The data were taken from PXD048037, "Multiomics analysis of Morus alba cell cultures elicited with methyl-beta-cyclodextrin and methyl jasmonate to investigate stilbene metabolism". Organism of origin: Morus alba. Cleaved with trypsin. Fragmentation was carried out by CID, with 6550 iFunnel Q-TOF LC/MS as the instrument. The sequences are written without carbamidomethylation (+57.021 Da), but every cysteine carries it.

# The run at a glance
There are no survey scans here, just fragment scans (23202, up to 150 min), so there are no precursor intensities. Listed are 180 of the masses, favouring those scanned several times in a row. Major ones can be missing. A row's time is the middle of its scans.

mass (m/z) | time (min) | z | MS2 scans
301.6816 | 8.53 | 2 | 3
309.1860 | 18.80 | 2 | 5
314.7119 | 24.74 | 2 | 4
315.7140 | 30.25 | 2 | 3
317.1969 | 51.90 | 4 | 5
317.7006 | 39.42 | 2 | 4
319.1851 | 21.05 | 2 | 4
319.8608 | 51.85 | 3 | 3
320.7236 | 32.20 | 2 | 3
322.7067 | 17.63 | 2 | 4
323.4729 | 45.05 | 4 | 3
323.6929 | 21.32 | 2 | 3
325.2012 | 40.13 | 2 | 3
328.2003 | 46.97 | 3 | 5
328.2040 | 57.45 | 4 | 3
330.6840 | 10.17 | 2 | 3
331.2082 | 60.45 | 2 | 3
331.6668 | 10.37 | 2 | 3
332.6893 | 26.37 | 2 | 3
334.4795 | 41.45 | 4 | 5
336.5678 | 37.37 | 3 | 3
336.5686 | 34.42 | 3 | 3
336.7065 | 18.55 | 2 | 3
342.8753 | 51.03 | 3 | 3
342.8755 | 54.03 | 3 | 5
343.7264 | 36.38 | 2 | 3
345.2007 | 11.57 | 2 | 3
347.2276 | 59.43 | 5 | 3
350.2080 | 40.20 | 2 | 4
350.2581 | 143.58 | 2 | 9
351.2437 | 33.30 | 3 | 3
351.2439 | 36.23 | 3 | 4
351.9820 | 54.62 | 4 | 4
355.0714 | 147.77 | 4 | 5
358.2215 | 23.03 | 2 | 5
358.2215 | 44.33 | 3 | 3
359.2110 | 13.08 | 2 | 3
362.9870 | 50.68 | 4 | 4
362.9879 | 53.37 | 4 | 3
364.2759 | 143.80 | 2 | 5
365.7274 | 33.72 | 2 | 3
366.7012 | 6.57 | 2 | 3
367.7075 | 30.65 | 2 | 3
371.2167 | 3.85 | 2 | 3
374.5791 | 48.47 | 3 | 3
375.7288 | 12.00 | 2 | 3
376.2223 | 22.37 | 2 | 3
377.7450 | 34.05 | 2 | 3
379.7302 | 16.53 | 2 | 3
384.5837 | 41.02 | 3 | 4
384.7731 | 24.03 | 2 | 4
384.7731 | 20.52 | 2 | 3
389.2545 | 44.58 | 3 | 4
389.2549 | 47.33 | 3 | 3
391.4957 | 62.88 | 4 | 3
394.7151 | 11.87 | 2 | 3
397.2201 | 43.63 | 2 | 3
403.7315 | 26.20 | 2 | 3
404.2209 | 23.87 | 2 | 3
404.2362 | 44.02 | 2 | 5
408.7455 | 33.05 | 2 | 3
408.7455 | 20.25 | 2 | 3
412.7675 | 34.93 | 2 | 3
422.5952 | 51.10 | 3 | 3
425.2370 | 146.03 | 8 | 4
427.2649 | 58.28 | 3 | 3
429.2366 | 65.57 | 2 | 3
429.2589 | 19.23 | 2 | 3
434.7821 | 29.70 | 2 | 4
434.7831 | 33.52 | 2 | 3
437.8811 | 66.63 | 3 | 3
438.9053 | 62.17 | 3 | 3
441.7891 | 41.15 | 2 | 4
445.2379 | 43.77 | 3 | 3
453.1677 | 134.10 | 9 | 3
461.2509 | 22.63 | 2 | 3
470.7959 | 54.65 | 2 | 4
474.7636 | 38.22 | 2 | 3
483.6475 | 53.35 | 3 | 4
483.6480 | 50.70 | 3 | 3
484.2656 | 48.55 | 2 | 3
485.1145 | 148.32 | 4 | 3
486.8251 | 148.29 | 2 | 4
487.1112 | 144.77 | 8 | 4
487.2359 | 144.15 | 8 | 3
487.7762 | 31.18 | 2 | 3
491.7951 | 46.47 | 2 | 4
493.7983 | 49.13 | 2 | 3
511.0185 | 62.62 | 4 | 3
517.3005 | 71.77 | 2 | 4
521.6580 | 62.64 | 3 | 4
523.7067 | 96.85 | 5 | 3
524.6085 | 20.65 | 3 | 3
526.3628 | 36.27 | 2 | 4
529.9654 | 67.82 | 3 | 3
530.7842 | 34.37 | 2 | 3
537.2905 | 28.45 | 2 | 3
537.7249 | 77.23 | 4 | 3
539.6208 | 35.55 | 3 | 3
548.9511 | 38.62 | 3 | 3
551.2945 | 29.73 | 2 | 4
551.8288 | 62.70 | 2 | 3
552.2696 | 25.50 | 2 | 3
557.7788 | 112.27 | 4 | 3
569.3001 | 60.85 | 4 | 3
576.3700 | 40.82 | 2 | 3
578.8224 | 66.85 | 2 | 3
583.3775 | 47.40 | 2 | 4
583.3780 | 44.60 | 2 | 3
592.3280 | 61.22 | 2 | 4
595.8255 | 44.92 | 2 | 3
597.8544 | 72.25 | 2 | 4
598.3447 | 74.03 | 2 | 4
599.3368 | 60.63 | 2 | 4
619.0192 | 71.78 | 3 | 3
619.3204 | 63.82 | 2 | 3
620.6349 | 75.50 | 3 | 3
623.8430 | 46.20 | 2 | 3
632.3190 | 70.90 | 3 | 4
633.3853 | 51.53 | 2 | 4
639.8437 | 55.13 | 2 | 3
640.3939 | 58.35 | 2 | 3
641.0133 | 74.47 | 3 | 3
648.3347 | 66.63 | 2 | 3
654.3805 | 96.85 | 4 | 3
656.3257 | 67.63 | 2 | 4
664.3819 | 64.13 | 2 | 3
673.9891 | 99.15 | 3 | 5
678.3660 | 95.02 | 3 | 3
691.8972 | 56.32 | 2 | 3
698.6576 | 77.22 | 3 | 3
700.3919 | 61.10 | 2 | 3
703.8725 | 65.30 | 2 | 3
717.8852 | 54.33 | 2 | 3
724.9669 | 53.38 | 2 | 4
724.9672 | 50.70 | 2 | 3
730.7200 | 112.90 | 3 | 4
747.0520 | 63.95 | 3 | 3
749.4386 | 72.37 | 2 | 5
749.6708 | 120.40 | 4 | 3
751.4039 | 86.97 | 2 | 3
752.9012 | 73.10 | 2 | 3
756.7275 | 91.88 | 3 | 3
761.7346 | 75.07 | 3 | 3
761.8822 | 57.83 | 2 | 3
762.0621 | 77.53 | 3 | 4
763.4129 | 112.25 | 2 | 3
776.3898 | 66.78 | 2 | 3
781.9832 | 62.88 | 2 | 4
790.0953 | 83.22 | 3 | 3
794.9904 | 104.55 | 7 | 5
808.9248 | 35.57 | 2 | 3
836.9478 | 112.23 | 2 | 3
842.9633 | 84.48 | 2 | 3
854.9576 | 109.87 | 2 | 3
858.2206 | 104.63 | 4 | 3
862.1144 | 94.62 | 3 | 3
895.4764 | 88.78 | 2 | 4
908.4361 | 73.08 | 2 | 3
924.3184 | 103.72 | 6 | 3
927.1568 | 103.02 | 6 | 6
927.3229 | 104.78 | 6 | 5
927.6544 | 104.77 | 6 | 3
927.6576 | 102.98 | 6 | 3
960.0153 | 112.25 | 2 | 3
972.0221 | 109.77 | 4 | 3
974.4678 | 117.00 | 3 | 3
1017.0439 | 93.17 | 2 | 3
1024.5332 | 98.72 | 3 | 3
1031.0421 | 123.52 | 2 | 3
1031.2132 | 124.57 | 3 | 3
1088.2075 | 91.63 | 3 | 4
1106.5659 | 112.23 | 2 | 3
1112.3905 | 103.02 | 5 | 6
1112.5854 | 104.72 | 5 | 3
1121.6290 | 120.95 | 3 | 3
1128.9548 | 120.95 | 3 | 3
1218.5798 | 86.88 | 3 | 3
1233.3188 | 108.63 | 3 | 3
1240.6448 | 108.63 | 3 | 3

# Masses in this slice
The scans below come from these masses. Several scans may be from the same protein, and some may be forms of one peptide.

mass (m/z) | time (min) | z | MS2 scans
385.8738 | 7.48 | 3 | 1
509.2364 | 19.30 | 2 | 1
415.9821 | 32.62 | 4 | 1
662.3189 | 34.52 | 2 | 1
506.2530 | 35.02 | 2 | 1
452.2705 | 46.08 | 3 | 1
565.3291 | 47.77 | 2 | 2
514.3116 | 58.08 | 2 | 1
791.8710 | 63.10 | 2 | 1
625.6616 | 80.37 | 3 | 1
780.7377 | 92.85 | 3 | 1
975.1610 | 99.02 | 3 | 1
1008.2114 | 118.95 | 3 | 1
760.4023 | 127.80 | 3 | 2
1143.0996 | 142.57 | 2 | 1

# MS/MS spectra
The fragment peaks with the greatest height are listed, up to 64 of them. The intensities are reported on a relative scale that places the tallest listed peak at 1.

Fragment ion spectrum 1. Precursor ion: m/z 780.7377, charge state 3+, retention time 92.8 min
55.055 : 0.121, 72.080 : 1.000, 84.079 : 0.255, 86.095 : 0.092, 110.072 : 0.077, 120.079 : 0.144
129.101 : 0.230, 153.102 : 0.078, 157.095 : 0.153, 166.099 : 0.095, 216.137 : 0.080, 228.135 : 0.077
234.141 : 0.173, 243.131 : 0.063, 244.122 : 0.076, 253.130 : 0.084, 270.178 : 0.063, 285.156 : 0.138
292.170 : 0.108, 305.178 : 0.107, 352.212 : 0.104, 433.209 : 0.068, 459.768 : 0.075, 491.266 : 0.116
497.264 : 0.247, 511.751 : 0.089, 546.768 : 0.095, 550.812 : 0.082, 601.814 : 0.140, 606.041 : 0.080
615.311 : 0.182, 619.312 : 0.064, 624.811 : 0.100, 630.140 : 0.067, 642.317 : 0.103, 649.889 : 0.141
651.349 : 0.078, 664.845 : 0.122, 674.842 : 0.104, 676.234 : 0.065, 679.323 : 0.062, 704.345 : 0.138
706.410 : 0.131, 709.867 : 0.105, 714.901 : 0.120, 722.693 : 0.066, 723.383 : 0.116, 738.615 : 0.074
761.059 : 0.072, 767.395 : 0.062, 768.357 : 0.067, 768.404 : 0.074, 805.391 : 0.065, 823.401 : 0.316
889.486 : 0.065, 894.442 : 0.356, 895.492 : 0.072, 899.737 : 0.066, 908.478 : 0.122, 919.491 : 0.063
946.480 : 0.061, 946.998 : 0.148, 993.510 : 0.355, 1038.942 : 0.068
What each peak is:
234.141  y2+
305.178  y3+
491.266  y4+
619.312  y5+
823.401  y7+
894.442  y8+
993.510  y9+
497.264  y9++
768.404  y14++
946.998  y17++
157.095  b2+
285.156  b3+
624.811  b11++
216.137  y2-H2O+
805.391  y7-H2O+
129.101  a2+
228.135  int. VQ
243.131  int. EI
270.178  int. VVA
72.080  V immonium
86.095  L/I immonium
120.079  F immonium
Proposed peptides:
* GVQYLN(deam)EIKDSVVAGFQWASK, 0.65
* GVQYLNEIKDSVVAGFQWASK at M+1, 0.25
The extra dalton could be deamidation or an isotope peak.
Source protein: Elongation factor 2 (L484_016271, W9R0F3, Morus notabilis)

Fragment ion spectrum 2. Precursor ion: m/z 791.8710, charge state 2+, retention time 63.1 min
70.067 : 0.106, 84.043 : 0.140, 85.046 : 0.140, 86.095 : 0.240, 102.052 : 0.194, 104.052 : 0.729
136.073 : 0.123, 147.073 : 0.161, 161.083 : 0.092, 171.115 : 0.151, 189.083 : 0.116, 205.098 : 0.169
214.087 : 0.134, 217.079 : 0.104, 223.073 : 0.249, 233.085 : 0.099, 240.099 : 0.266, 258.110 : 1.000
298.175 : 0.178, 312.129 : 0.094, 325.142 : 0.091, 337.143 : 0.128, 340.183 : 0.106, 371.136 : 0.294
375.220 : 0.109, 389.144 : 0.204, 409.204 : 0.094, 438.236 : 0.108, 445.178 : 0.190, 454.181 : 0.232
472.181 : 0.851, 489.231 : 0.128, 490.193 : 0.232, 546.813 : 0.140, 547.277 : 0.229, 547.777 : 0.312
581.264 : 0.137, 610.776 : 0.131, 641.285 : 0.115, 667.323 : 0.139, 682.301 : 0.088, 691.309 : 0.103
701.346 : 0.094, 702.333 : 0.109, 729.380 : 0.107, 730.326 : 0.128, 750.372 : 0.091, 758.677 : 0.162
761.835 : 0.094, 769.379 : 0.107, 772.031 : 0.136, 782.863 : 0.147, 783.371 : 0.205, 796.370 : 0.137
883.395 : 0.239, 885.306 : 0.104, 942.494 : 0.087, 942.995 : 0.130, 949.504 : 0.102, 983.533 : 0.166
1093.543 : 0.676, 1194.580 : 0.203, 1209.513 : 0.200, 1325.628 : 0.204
What each peak is:
375.220  y3+
667.323  y5+
796.370  y6+
883.395  y7+
1093.543  y9+
547.277  y9++
1194.580  y10+
1325.628  y11+
258.110  b2+
389.144  b3+
490.193  b4+
240.099  b2-H2O+
371.136  b3-H2O+
472.181  b4-H2O+
782.863  p-H2O++
783.371  p-NH3++
217.079  int. SE
298.175  int. PLS
70.067  P immonium
84.043  E-H2O immonium
86.095  L/I immonium
104.052  M immonium
136.073  Y immonium
547.777  y9++ isotope
Proposed peptides:
* EQMTPLSEYEDKL, 0.99
Source protein: Elongation factor 2 (L484_016271, W9R0F3, Morus notabilis)

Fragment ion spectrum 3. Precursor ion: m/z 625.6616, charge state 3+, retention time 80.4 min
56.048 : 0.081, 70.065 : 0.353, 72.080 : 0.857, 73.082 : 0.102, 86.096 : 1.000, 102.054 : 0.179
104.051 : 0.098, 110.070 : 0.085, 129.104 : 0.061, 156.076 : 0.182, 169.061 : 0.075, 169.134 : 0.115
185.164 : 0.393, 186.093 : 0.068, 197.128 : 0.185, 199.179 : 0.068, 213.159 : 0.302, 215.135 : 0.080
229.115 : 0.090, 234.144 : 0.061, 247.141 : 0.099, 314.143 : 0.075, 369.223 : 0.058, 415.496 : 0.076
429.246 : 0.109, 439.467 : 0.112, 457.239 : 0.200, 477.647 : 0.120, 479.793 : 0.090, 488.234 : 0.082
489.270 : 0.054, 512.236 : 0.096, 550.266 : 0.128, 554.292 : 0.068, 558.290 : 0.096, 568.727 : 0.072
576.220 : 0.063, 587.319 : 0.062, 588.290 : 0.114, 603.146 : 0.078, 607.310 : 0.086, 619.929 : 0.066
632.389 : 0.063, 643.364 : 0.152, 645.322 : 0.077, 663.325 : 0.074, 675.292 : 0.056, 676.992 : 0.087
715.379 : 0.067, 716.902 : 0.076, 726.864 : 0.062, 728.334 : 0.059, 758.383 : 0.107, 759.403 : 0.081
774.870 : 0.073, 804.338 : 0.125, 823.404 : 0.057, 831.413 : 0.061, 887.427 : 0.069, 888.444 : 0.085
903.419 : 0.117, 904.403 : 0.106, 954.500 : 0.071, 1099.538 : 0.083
What each peak is:
234.144  y2+
512.236  y4+
675.292  y5+
804.338  y6+
903.419  y7+
1099.538  y9+
550.266  y9++
888.444  y15++
247.141  b2+
489.270  b4+
663.325  b6+
558.290  b5-H2O+
645.322  b6-H2O+
169.134  int. PV-CO
197.128  int. PV
70.065  P immonium
72.080  V immonium
86.096  L/I immonium
102.054  E immonium
73.082  V immonium isotope
Proposed peptides:
* VFLESSLPVVEYYDSK, 0.90
Source protein: UMP-CMP kinase (L484_023892, W9RFW9, Morus notabilis)

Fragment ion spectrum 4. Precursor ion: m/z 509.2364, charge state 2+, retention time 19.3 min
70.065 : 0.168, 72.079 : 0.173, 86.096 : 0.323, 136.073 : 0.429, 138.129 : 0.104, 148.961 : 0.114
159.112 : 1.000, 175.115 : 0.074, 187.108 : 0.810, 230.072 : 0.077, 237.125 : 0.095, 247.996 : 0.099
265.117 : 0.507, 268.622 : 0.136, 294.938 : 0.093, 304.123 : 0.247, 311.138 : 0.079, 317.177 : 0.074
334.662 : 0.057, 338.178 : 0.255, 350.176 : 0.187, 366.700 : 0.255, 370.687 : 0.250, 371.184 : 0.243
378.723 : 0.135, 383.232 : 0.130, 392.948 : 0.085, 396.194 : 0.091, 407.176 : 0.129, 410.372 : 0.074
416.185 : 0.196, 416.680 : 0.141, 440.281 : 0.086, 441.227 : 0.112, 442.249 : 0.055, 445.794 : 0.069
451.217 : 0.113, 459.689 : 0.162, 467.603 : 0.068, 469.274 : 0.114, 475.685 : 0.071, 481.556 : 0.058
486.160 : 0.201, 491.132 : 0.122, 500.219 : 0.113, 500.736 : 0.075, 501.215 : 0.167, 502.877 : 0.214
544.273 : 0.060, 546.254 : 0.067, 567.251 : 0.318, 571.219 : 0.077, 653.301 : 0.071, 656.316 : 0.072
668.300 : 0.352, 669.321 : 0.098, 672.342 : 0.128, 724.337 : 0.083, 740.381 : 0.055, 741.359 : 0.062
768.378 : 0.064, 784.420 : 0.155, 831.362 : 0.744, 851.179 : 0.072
What each peak is:
338.178  y2+
567.251  y5+
668.300  y6+
831.362  y7+
416.185  y7++
187.108  b2+
350.176  b3+
451.217  b4+
407.176  y7-H2O++
159.112  a2+
237.125  int. YT-CO
265.117  int. YT
72.079  V immonium
136.073  Y immonium
Proposed peptides:
* SVYTGGDYR, 0.95
Source protein: Complex III subunit II (L484_005495, W9QJ01, Morus notabilis)

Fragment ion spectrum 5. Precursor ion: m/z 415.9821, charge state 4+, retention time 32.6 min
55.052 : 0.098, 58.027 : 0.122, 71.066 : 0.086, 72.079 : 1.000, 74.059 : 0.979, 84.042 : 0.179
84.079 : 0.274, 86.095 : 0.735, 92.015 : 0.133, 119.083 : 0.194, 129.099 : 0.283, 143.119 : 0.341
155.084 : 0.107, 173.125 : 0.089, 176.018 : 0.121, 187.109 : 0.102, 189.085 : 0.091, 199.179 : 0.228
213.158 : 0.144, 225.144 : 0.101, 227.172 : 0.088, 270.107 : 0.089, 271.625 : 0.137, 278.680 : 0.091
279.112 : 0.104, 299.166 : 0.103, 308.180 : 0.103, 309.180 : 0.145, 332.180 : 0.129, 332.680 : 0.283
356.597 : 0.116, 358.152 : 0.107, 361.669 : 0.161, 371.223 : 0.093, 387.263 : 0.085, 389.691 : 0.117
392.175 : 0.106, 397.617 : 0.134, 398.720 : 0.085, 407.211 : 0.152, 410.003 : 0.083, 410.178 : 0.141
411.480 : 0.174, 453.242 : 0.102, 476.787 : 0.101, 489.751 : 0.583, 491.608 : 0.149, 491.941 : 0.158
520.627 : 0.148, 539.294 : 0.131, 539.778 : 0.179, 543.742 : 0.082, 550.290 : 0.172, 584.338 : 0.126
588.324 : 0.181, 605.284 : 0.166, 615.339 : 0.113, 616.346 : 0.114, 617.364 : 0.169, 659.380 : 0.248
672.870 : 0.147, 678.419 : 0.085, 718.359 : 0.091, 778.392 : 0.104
What each peak is:
74.059  y1++
332.180  y5++
778.392  y6+
389.691  y6++
489.751  y8++
539.294  y9++
672.870  y12++
491.608  y13+++
520.627  y14+++
189.085  b2+
584.338  b6+
615.339  y11-H2O++
299.166  b3-H2O+
453.242  b5-H2O+
616.346  b12-NH3++
411.480  p-H2O++++
213.158  int. IV
72.079  V immonium
84.079  K-NH3 immonium
86.095  L/I immonium
491.941  y13+++ isotope
Proposed peptides:
* TSKPGIVSIDIHHEK, 0.99
Source protein: Pre-mRNA-processing factor 19 (L484_005710, W9QQ07, Morus notabilis)

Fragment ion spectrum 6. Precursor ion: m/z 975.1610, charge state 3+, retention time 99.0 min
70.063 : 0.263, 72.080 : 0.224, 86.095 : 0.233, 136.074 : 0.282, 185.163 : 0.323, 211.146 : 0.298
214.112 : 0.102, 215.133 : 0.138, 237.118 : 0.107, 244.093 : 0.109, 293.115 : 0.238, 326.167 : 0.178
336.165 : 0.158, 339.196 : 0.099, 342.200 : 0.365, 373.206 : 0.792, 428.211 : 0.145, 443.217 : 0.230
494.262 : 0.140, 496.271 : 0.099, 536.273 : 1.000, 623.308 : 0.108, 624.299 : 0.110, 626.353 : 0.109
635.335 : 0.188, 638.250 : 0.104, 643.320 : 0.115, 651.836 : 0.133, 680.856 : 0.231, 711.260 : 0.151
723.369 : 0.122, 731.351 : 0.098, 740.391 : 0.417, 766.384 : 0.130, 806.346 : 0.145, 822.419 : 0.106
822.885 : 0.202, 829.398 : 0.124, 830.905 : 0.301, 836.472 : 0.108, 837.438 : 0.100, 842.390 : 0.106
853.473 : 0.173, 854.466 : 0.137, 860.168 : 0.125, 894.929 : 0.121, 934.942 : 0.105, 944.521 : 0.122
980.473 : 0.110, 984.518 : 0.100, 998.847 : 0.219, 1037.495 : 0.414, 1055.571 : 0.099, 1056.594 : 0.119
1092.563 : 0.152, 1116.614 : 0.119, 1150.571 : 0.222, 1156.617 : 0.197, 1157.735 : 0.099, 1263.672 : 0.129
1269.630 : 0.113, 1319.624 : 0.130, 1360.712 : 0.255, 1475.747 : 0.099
What each peak is:
373.206  y3+
536.273  y4+
635.335  y5+
766.384  y6+
980.473  y8+
1037.495  y9+
1150.571  y10+
1263.672  y11+
1360.712  y12+
680.856  y12++
1475.747  y13+
934.942  y16++
342.200  b3+
740.391  b7+
853.473  b8+
984.518  b9+
1055.571  b10+
1156.617  b11+
623.308  b6-H2O+
624.299  b6-NH3+
723.369  b7-NH3+
185.163  a2+
211.146  int. PL
244.093  int. EN
293.115  int. YE
326.167  int. DPL
428.211  int. IENA
496.271  int. PLLGD
70.063  P immonium
72.080  V immonium
86.095  L/I immonium
136.074  Y immonium
Proposed peptides:
* VIENANVIMATYEDPLLGDVMVYPEK, 0.99
Source protein: Elongation factor 2 (L484_016271, W9R0F3, Morus notabilis)

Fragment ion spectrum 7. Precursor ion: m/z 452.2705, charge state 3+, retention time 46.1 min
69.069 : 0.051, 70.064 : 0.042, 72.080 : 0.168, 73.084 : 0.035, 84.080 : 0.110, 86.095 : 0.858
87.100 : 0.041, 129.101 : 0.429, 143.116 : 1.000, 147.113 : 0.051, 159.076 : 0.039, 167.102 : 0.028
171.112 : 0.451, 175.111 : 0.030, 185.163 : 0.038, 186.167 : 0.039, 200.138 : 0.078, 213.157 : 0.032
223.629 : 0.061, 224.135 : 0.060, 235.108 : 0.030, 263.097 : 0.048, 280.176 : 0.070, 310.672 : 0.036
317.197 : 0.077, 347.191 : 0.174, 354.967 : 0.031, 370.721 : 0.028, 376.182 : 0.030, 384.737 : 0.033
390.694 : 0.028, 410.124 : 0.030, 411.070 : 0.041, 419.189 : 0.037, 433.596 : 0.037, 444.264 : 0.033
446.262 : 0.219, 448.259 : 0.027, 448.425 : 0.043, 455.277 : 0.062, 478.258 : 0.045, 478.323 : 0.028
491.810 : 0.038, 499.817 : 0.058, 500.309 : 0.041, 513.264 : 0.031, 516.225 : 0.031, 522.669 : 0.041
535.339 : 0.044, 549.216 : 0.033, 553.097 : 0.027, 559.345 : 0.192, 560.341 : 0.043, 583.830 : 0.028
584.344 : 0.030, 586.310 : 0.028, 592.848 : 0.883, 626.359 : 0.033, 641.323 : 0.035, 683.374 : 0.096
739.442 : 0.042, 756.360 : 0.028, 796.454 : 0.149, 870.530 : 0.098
What each peak is:
147.113  y1+
347.191  y3+
446.262  y4+
559.345  y5+
280.176  y5++
870.530  y8+
499.817  y9++
535.339  y10++
592.848  y11++
171.112  b2+
683.374  b7+
796.454  b8+
455.277  b9++
129.101  y1-H2O+
584.344  y11-NH3++
143.116  a2+
200.138  int. AK
70.064  P immonium
72.080  V immonium
84.080  K-NH3 immonium
86.095  L/I immonium
73.084  V immonium isotope
87.100  L/I immonium isotope
Proposed peptides:
* GLDAKPTILVAEK, 0.99
Source protein: D-3-phosphoglycerate dehydrogenase (L484_027471, W9SMF3, Morus notabilis)

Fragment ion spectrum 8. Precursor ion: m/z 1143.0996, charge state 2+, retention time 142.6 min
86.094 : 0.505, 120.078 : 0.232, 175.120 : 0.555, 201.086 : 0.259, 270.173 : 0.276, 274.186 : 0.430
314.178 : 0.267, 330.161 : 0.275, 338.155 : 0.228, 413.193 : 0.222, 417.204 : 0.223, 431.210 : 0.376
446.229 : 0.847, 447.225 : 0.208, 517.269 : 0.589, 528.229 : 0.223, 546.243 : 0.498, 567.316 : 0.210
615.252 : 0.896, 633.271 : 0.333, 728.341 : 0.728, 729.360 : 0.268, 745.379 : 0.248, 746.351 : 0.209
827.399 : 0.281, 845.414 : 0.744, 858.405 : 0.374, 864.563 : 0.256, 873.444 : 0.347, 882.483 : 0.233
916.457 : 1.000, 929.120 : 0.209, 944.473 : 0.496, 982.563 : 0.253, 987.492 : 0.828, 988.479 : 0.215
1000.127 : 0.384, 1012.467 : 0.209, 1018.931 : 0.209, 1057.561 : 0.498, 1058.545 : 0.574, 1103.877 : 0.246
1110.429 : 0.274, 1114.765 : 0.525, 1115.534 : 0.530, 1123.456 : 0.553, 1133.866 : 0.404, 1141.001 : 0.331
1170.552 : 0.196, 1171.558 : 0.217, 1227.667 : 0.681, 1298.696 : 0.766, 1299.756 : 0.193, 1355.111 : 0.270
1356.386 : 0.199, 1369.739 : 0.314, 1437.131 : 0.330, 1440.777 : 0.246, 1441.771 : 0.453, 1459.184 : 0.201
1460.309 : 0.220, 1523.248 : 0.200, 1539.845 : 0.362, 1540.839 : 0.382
What each peak is:
175.120  y1+
274.186  y2+
446.229  y4+
517.269  y5+
745.379  y7+
873.444  y8+
944.473  y9+
1057.561  y10+
1227.667  y12+
1298.696  y13+
1369.739  y14+
1440.777  y15+
1539.845  y16+
330.161  b3+
431.210  b4+
546.243  b5+
633.271  b6+
746.351  b7+
845.414  b8+
916.457  b9+
987.492  b10+
1058.545  b11+
1540.839  b16+
528.229  b5-H2O+
615.252  b6-H2O+
728.341  b7-H2O+
827.399  b8-H2O+
86.094  L/I immonium
Proposed peptides:
* (fo)-STLTDSLVAAAGIIAQEVAGDVR, 0.85
Source protein: Elongation factor 2 (L484_016271, W9R0F3, Morus notabilis)

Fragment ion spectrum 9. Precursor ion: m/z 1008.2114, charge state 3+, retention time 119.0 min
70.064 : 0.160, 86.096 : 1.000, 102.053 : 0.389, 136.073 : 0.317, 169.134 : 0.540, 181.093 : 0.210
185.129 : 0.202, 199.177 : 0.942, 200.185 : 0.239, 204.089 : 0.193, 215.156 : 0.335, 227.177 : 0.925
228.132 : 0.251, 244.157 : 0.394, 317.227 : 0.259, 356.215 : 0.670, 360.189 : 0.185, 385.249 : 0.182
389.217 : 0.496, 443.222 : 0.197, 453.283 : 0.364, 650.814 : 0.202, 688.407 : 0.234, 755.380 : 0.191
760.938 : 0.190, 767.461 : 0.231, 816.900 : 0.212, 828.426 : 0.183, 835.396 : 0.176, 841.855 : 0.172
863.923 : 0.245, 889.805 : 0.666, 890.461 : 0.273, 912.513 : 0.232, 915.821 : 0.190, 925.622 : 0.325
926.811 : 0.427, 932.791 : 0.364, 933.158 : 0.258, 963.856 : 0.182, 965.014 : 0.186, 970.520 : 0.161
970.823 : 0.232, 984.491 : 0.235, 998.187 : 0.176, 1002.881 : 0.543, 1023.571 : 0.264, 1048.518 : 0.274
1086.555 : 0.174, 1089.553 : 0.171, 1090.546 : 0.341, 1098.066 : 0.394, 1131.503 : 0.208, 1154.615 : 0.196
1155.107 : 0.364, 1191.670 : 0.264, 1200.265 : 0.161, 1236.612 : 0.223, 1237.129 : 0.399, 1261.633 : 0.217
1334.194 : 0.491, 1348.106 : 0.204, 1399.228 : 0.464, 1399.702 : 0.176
What each peak is:
389.217  y3+
688.407  y6+
1191.670  y11+
965.014  y18++
1048.518  y19++
1098.066  y20++
1154.615  y21++
1334.194  y24++
889.805  y24+++
227.177  b2+
356.215  b3+
1089.553  y20-NH3++
199.177  a2+
70.064  P immonium
86.096  L/I immonium
136.073  Y immonium
1155.107  y21++ isotope
Proposed peptides:
* LLEPVYLVEIQAPEQALGGIYSVLNQK and a potassium ion in place of a proton (+37.956 Da), position not fixed by the fragments, 0.30
Source protein: Elongation factor 2 (L484_016271, W9R0F3, Morus notabilis), if the peptide is right

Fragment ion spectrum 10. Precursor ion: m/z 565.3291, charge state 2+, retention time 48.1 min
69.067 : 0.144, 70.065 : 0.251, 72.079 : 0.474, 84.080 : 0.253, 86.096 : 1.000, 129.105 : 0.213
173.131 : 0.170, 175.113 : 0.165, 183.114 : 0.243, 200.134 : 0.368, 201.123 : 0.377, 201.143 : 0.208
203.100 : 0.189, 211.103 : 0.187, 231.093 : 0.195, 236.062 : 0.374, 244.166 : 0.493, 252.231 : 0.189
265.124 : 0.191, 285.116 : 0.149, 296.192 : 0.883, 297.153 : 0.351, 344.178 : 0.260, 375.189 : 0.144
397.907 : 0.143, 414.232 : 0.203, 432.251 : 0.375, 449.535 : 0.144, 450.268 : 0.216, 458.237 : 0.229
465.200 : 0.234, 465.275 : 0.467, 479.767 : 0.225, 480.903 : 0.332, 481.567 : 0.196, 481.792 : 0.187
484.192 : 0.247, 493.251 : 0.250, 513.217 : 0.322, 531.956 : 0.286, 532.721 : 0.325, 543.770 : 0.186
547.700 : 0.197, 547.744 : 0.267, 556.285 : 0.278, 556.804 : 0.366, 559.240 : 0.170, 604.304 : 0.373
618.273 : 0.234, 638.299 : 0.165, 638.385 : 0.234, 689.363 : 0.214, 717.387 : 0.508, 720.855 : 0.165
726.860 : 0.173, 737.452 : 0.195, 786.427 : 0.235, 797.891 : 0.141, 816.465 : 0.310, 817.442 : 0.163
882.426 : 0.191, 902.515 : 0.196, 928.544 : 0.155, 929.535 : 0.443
What each peak is:
432.251  y4+
604.304  y6+
717.387  y7+
816.465  y8+
929.535  y9+
465.275  y9++
201.123  b2+
183.114  b2-H2O+
296.192  b3-H2O+
173.131  a2+
72.079  V immonium
86.096  L/I immonium
Proposed peptides:
* VTIVLDGGTVR, 0.90
Source protein: Quinone oxidoreductase-like protein 2-like protein (L484_017113, W9SQT2, Morus notabilis)

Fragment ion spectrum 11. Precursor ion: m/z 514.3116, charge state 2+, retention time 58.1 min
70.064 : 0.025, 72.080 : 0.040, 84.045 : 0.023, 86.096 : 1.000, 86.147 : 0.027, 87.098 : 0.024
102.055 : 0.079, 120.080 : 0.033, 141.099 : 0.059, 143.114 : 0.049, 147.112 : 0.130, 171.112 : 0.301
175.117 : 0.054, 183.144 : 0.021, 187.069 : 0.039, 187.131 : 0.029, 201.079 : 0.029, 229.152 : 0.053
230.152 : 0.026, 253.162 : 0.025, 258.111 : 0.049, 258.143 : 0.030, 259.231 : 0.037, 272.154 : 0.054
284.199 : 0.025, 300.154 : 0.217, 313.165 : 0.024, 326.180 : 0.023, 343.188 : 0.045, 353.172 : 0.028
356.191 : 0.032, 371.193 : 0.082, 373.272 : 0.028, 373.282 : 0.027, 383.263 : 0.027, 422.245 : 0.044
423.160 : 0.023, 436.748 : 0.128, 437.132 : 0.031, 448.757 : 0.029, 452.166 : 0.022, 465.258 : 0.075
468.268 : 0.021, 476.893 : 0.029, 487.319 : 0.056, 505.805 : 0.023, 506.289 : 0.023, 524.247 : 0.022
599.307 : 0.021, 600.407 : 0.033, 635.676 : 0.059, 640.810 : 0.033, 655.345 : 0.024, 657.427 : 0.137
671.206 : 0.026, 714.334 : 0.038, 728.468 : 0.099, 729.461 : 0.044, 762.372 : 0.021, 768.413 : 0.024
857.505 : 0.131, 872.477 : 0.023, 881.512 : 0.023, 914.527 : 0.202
What each peak is:
147.112  y1+
373.282  y3+
487.319  y4+
600.407  y5+
657.427  y6+
728.468  y7+
857.505  y8+
914.527  y9+
171.112  b2+
300.154  b3+
371.193  b4+
655.345  b7+
768.413  b8+
881.512  b9+
448.757  y9-H2O++
505.805  p-NH3++
187.069  int. GE
356.191  int. AGLN
84.045  E-H2O immonium
86.096  L/I immonium
102.055  E immonium
87.098  L/I immonium isotope
Proposed peptides:
* LGEAGLNLLK, 0.99
Source protein: D-3-phosphoglycerate dehydrogenase (L484_027471, W9SMF3, Morus notabilis)

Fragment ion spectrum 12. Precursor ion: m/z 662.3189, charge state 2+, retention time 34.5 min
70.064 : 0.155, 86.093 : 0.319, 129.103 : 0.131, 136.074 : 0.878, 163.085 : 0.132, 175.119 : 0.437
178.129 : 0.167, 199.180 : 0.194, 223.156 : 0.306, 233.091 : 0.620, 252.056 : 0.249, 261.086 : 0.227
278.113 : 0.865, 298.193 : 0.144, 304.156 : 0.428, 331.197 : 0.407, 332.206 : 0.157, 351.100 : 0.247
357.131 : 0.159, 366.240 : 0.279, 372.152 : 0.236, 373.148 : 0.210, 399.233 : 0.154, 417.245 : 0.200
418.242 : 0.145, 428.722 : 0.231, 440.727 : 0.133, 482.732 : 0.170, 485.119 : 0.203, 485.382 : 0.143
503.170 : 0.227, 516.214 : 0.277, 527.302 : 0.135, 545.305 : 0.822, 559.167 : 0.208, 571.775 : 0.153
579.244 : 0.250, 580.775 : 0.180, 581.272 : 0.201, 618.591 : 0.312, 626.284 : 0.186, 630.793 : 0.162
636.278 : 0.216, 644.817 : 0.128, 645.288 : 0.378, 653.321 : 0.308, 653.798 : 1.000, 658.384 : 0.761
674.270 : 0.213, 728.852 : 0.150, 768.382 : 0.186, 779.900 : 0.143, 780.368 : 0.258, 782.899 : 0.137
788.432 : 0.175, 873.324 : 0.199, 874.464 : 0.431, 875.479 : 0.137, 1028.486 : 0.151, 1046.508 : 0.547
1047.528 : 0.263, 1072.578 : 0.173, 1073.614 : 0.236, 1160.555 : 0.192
What each peak is:
175.119  y1+
304.156  y2+
417.245  y3+
545.305  y4+
658.384  y5+
874.464  y7+
1046.508  y9+
1160.555  y10+
580.775  y10++
278.113  b2+
399.233  y3-H2O+
527.302  y4-H2O+
428.722  y7-H2O++
1028.486  y9-H2O+
571.775  y10-H2O++
261.086  b2-NH3+
653.798  p-NH3++
136.074  Y immonium
581.272  y10++ isotope
Proposed peptides:
* YNGDSELQLER, 0.90
Source protein: Tubulin beta chain (L484_023628, W9RGU1, Morus notabilis)

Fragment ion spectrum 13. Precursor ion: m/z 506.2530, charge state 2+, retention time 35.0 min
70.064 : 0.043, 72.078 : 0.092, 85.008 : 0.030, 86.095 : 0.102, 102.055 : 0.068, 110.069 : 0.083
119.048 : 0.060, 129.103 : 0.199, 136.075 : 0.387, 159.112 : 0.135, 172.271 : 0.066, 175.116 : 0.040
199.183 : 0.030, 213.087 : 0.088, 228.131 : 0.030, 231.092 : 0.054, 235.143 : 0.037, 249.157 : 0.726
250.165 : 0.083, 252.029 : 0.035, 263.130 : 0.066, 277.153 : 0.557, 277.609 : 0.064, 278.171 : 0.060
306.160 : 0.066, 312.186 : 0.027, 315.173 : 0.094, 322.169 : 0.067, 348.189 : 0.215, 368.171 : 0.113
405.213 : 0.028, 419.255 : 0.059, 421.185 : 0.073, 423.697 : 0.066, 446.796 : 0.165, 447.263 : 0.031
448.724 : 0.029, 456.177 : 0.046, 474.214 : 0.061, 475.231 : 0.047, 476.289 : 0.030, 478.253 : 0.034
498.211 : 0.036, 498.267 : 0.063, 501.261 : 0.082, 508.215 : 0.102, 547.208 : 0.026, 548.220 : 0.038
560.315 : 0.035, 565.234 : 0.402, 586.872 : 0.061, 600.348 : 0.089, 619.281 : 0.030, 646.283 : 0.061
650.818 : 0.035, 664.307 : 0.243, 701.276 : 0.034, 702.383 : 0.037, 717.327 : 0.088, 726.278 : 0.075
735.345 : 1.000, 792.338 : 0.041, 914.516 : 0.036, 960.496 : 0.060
What each peak is:
175.116  y1+
421.185  y3+
508.215  y4+
565.234  y5+
664.307  y6+
735.345  y7+
368.171  y7++
277.153  b2+
348.189  b3+
447.263  b4+
548.220  y5-NH3+
646.283  y6-H2O+
717.327  y7-H2O+
249.157  a2+
228.131  int. AVG
72.078  V immonium
86.095  L/I immonium
136.075  Y immonium
Proposed peptides:
* YLAVGSMDR, 0.99
Source protein: Pre-mRNA-processing factor 19 (L484_005710, W9QQ07, Morus notabilis)

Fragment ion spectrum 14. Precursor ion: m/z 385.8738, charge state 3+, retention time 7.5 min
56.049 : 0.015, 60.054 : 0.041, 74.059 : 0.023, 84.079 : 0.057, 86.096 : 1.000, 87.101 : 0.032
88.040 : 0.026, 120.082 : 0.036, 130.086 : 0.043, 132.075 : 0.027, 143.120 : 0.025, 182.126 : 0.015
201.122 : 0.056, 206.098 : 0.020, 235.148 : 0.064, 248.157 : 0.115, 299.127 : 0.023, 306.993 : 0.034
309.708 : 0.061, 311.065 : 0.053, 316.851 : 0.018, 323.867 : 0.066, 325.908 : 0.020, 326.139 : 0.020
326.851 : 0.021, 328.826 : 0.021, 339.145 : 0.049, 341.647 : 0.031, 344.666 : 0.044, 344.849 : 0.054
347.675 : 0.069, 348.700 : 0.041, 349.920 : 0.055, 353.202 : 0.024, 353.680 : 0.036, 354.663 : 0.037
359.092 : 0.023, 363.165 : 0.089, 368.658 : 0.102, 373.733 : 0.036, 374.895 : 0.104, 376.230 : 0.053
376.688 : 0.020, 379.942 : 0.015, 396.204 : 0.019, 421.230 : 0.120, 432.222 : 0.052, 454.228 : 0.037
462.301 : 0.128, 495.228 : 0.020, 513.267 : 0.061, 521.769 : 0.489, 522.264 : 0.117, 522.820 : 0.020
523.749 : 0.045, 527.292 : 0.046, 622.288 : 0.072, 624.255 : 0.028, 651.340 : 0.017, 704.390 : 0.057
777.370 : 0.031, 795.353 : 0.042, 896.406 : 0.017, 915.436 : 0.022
What each peak is:
74.059  y1++
248.157  y2+
462.301  y4+
704.390  y7+
421.230  y8++
521.769  y10++
201.122  b2+
130.086  y1-NH3+
777.370  b8-H2O+
84.079  K-NH3 immonium
86.096  L/I immonium
87.101  L/I immonium isotope
Proposed peptides:
* ISNHGGQTLTK, 0.90
Source protein: ER membrane protein complex subunit 10 (L484_005580, W9S3W5, Morus notabilis)

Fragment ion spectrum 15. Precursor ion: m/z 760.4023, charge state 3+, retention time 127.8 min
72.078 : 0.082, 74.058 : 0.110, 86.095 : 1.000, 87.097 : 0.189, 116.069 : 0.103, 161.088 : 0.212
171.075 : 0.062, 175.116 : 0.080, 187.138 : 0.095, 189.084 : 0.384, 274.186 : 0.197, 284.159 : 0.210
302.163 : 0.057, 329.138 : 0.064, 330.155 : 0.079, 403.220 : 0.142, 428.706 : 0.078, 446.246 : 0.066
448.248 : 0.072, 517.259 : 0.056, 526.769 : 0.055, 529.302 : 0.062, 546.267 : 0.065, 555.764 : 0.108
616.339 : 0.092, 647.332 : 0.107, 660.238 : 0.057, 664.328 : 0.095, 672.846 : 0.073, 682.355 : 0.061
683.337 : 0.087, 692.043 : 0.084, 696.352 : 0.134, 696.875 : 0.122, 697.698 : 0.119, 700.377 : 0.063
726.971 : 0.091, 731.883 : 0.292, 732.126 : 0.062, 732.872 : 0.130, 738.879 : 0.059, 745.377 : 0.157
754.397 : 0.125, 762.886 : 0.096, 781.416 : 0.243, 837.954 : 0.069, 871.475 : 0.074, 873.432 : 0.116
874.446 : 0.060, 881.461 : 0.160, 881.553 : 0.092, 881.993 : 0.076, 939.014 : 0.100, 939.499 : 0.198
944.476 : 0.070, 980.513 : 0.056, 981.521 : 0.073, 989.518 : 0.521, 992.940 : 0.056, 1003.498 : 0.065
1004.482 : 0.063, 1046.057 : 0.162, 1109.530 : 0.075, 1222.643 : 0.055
What each peak is: nothing assigned
Proposed peptides: no peptide assigned

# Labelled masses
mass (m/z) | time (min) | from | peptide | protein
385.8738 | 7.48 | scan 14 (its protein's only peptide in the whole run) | ISNHGGQTLTK | ER membrane protein complex subunit 10 (W9S3W5) (rests on one peptide)
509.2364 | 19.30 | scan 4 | SVYTGGDYR | Complex III subunit II (W9QJ01)
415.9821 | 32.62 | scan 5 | TSKPGIVSIDIHHEK | Pre-mRNA-processing factor 19 (W9QQ07)
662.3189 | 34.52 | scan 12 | YNGDSELQLER | Tubulin beta chain (W9RGU1)
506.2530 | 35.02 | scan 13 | YLAVGSMDR | Pre-mRNA-processing factor 19 (W9QQ07)
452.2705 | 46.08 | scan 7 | GLDAKPTILVAEK | D-3-phosphoglycerate dehydrogenase (W9SMF3)
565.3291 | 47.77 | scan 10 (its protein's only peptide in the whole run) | VTIVLDGGTVR | Quinone oxidoreductase-like protein 2-like protein (W9SQT2) (rests on one peptide)
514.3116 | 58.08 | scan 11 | LGEAGLNLLK | D-3-phosphoglycerate dehydrogenase (W9SMF3)
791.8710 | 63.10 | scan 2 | EQMTPLSEYEDKL | Elongation factor 2 (W9R0F3)
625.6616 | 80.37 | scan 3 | VFLESSLPVVEYYDSK | UMP-CMP kinase (W9RFW9)
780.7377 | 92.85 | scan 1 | GVQYLN(deam)EIKDSVVAGFQWASK (uncertain) | Elongation factor 2 (W9R0F3)
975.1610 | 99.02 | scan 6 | VIENANVIMATYEDPLLGDVMVYPEK | Elongation factor 2 (W9R0F3)
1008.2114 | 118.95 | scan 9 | LLEPVYLVEIQAPEQALGGIYSVLNQK + a potassium ion in place of a proton (+37.956 Da) (site open) (only a guess) | Elongation factor 2 (W9R0F3), if the peptide is right
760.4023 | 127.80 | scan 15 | no label | -
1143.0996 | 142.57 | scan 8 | (fo)-STLTDSLVAAAGIIAQEVAGDVR | Elongation factor 2 (W9R0F3)

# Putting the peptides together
- Scans 1, 2, 6 and 8: 4 peptides of Elongation factor 2 (L484_016271, W9R0F3, Morus notabilis). These scans cover residues 71-93, 219-244, 691-711 and 869-881 of its 881 residues. Scan 9 may belong here too.
- Scans 5 and 13: 2 peptides of Pre-mRNA-processing factor 19 (L484_005710, W9QQ07, Morus notabilis). These scans cover residues 270-284 and 548-556 of its 572 residues.
- Scans 7 and 11: 2 peptides of D-3-phosphoglycerate dehydrogenase (L484_027471, W9SMF3, Morus notabilis). These scans cover residues 55-77 of its 182 residues.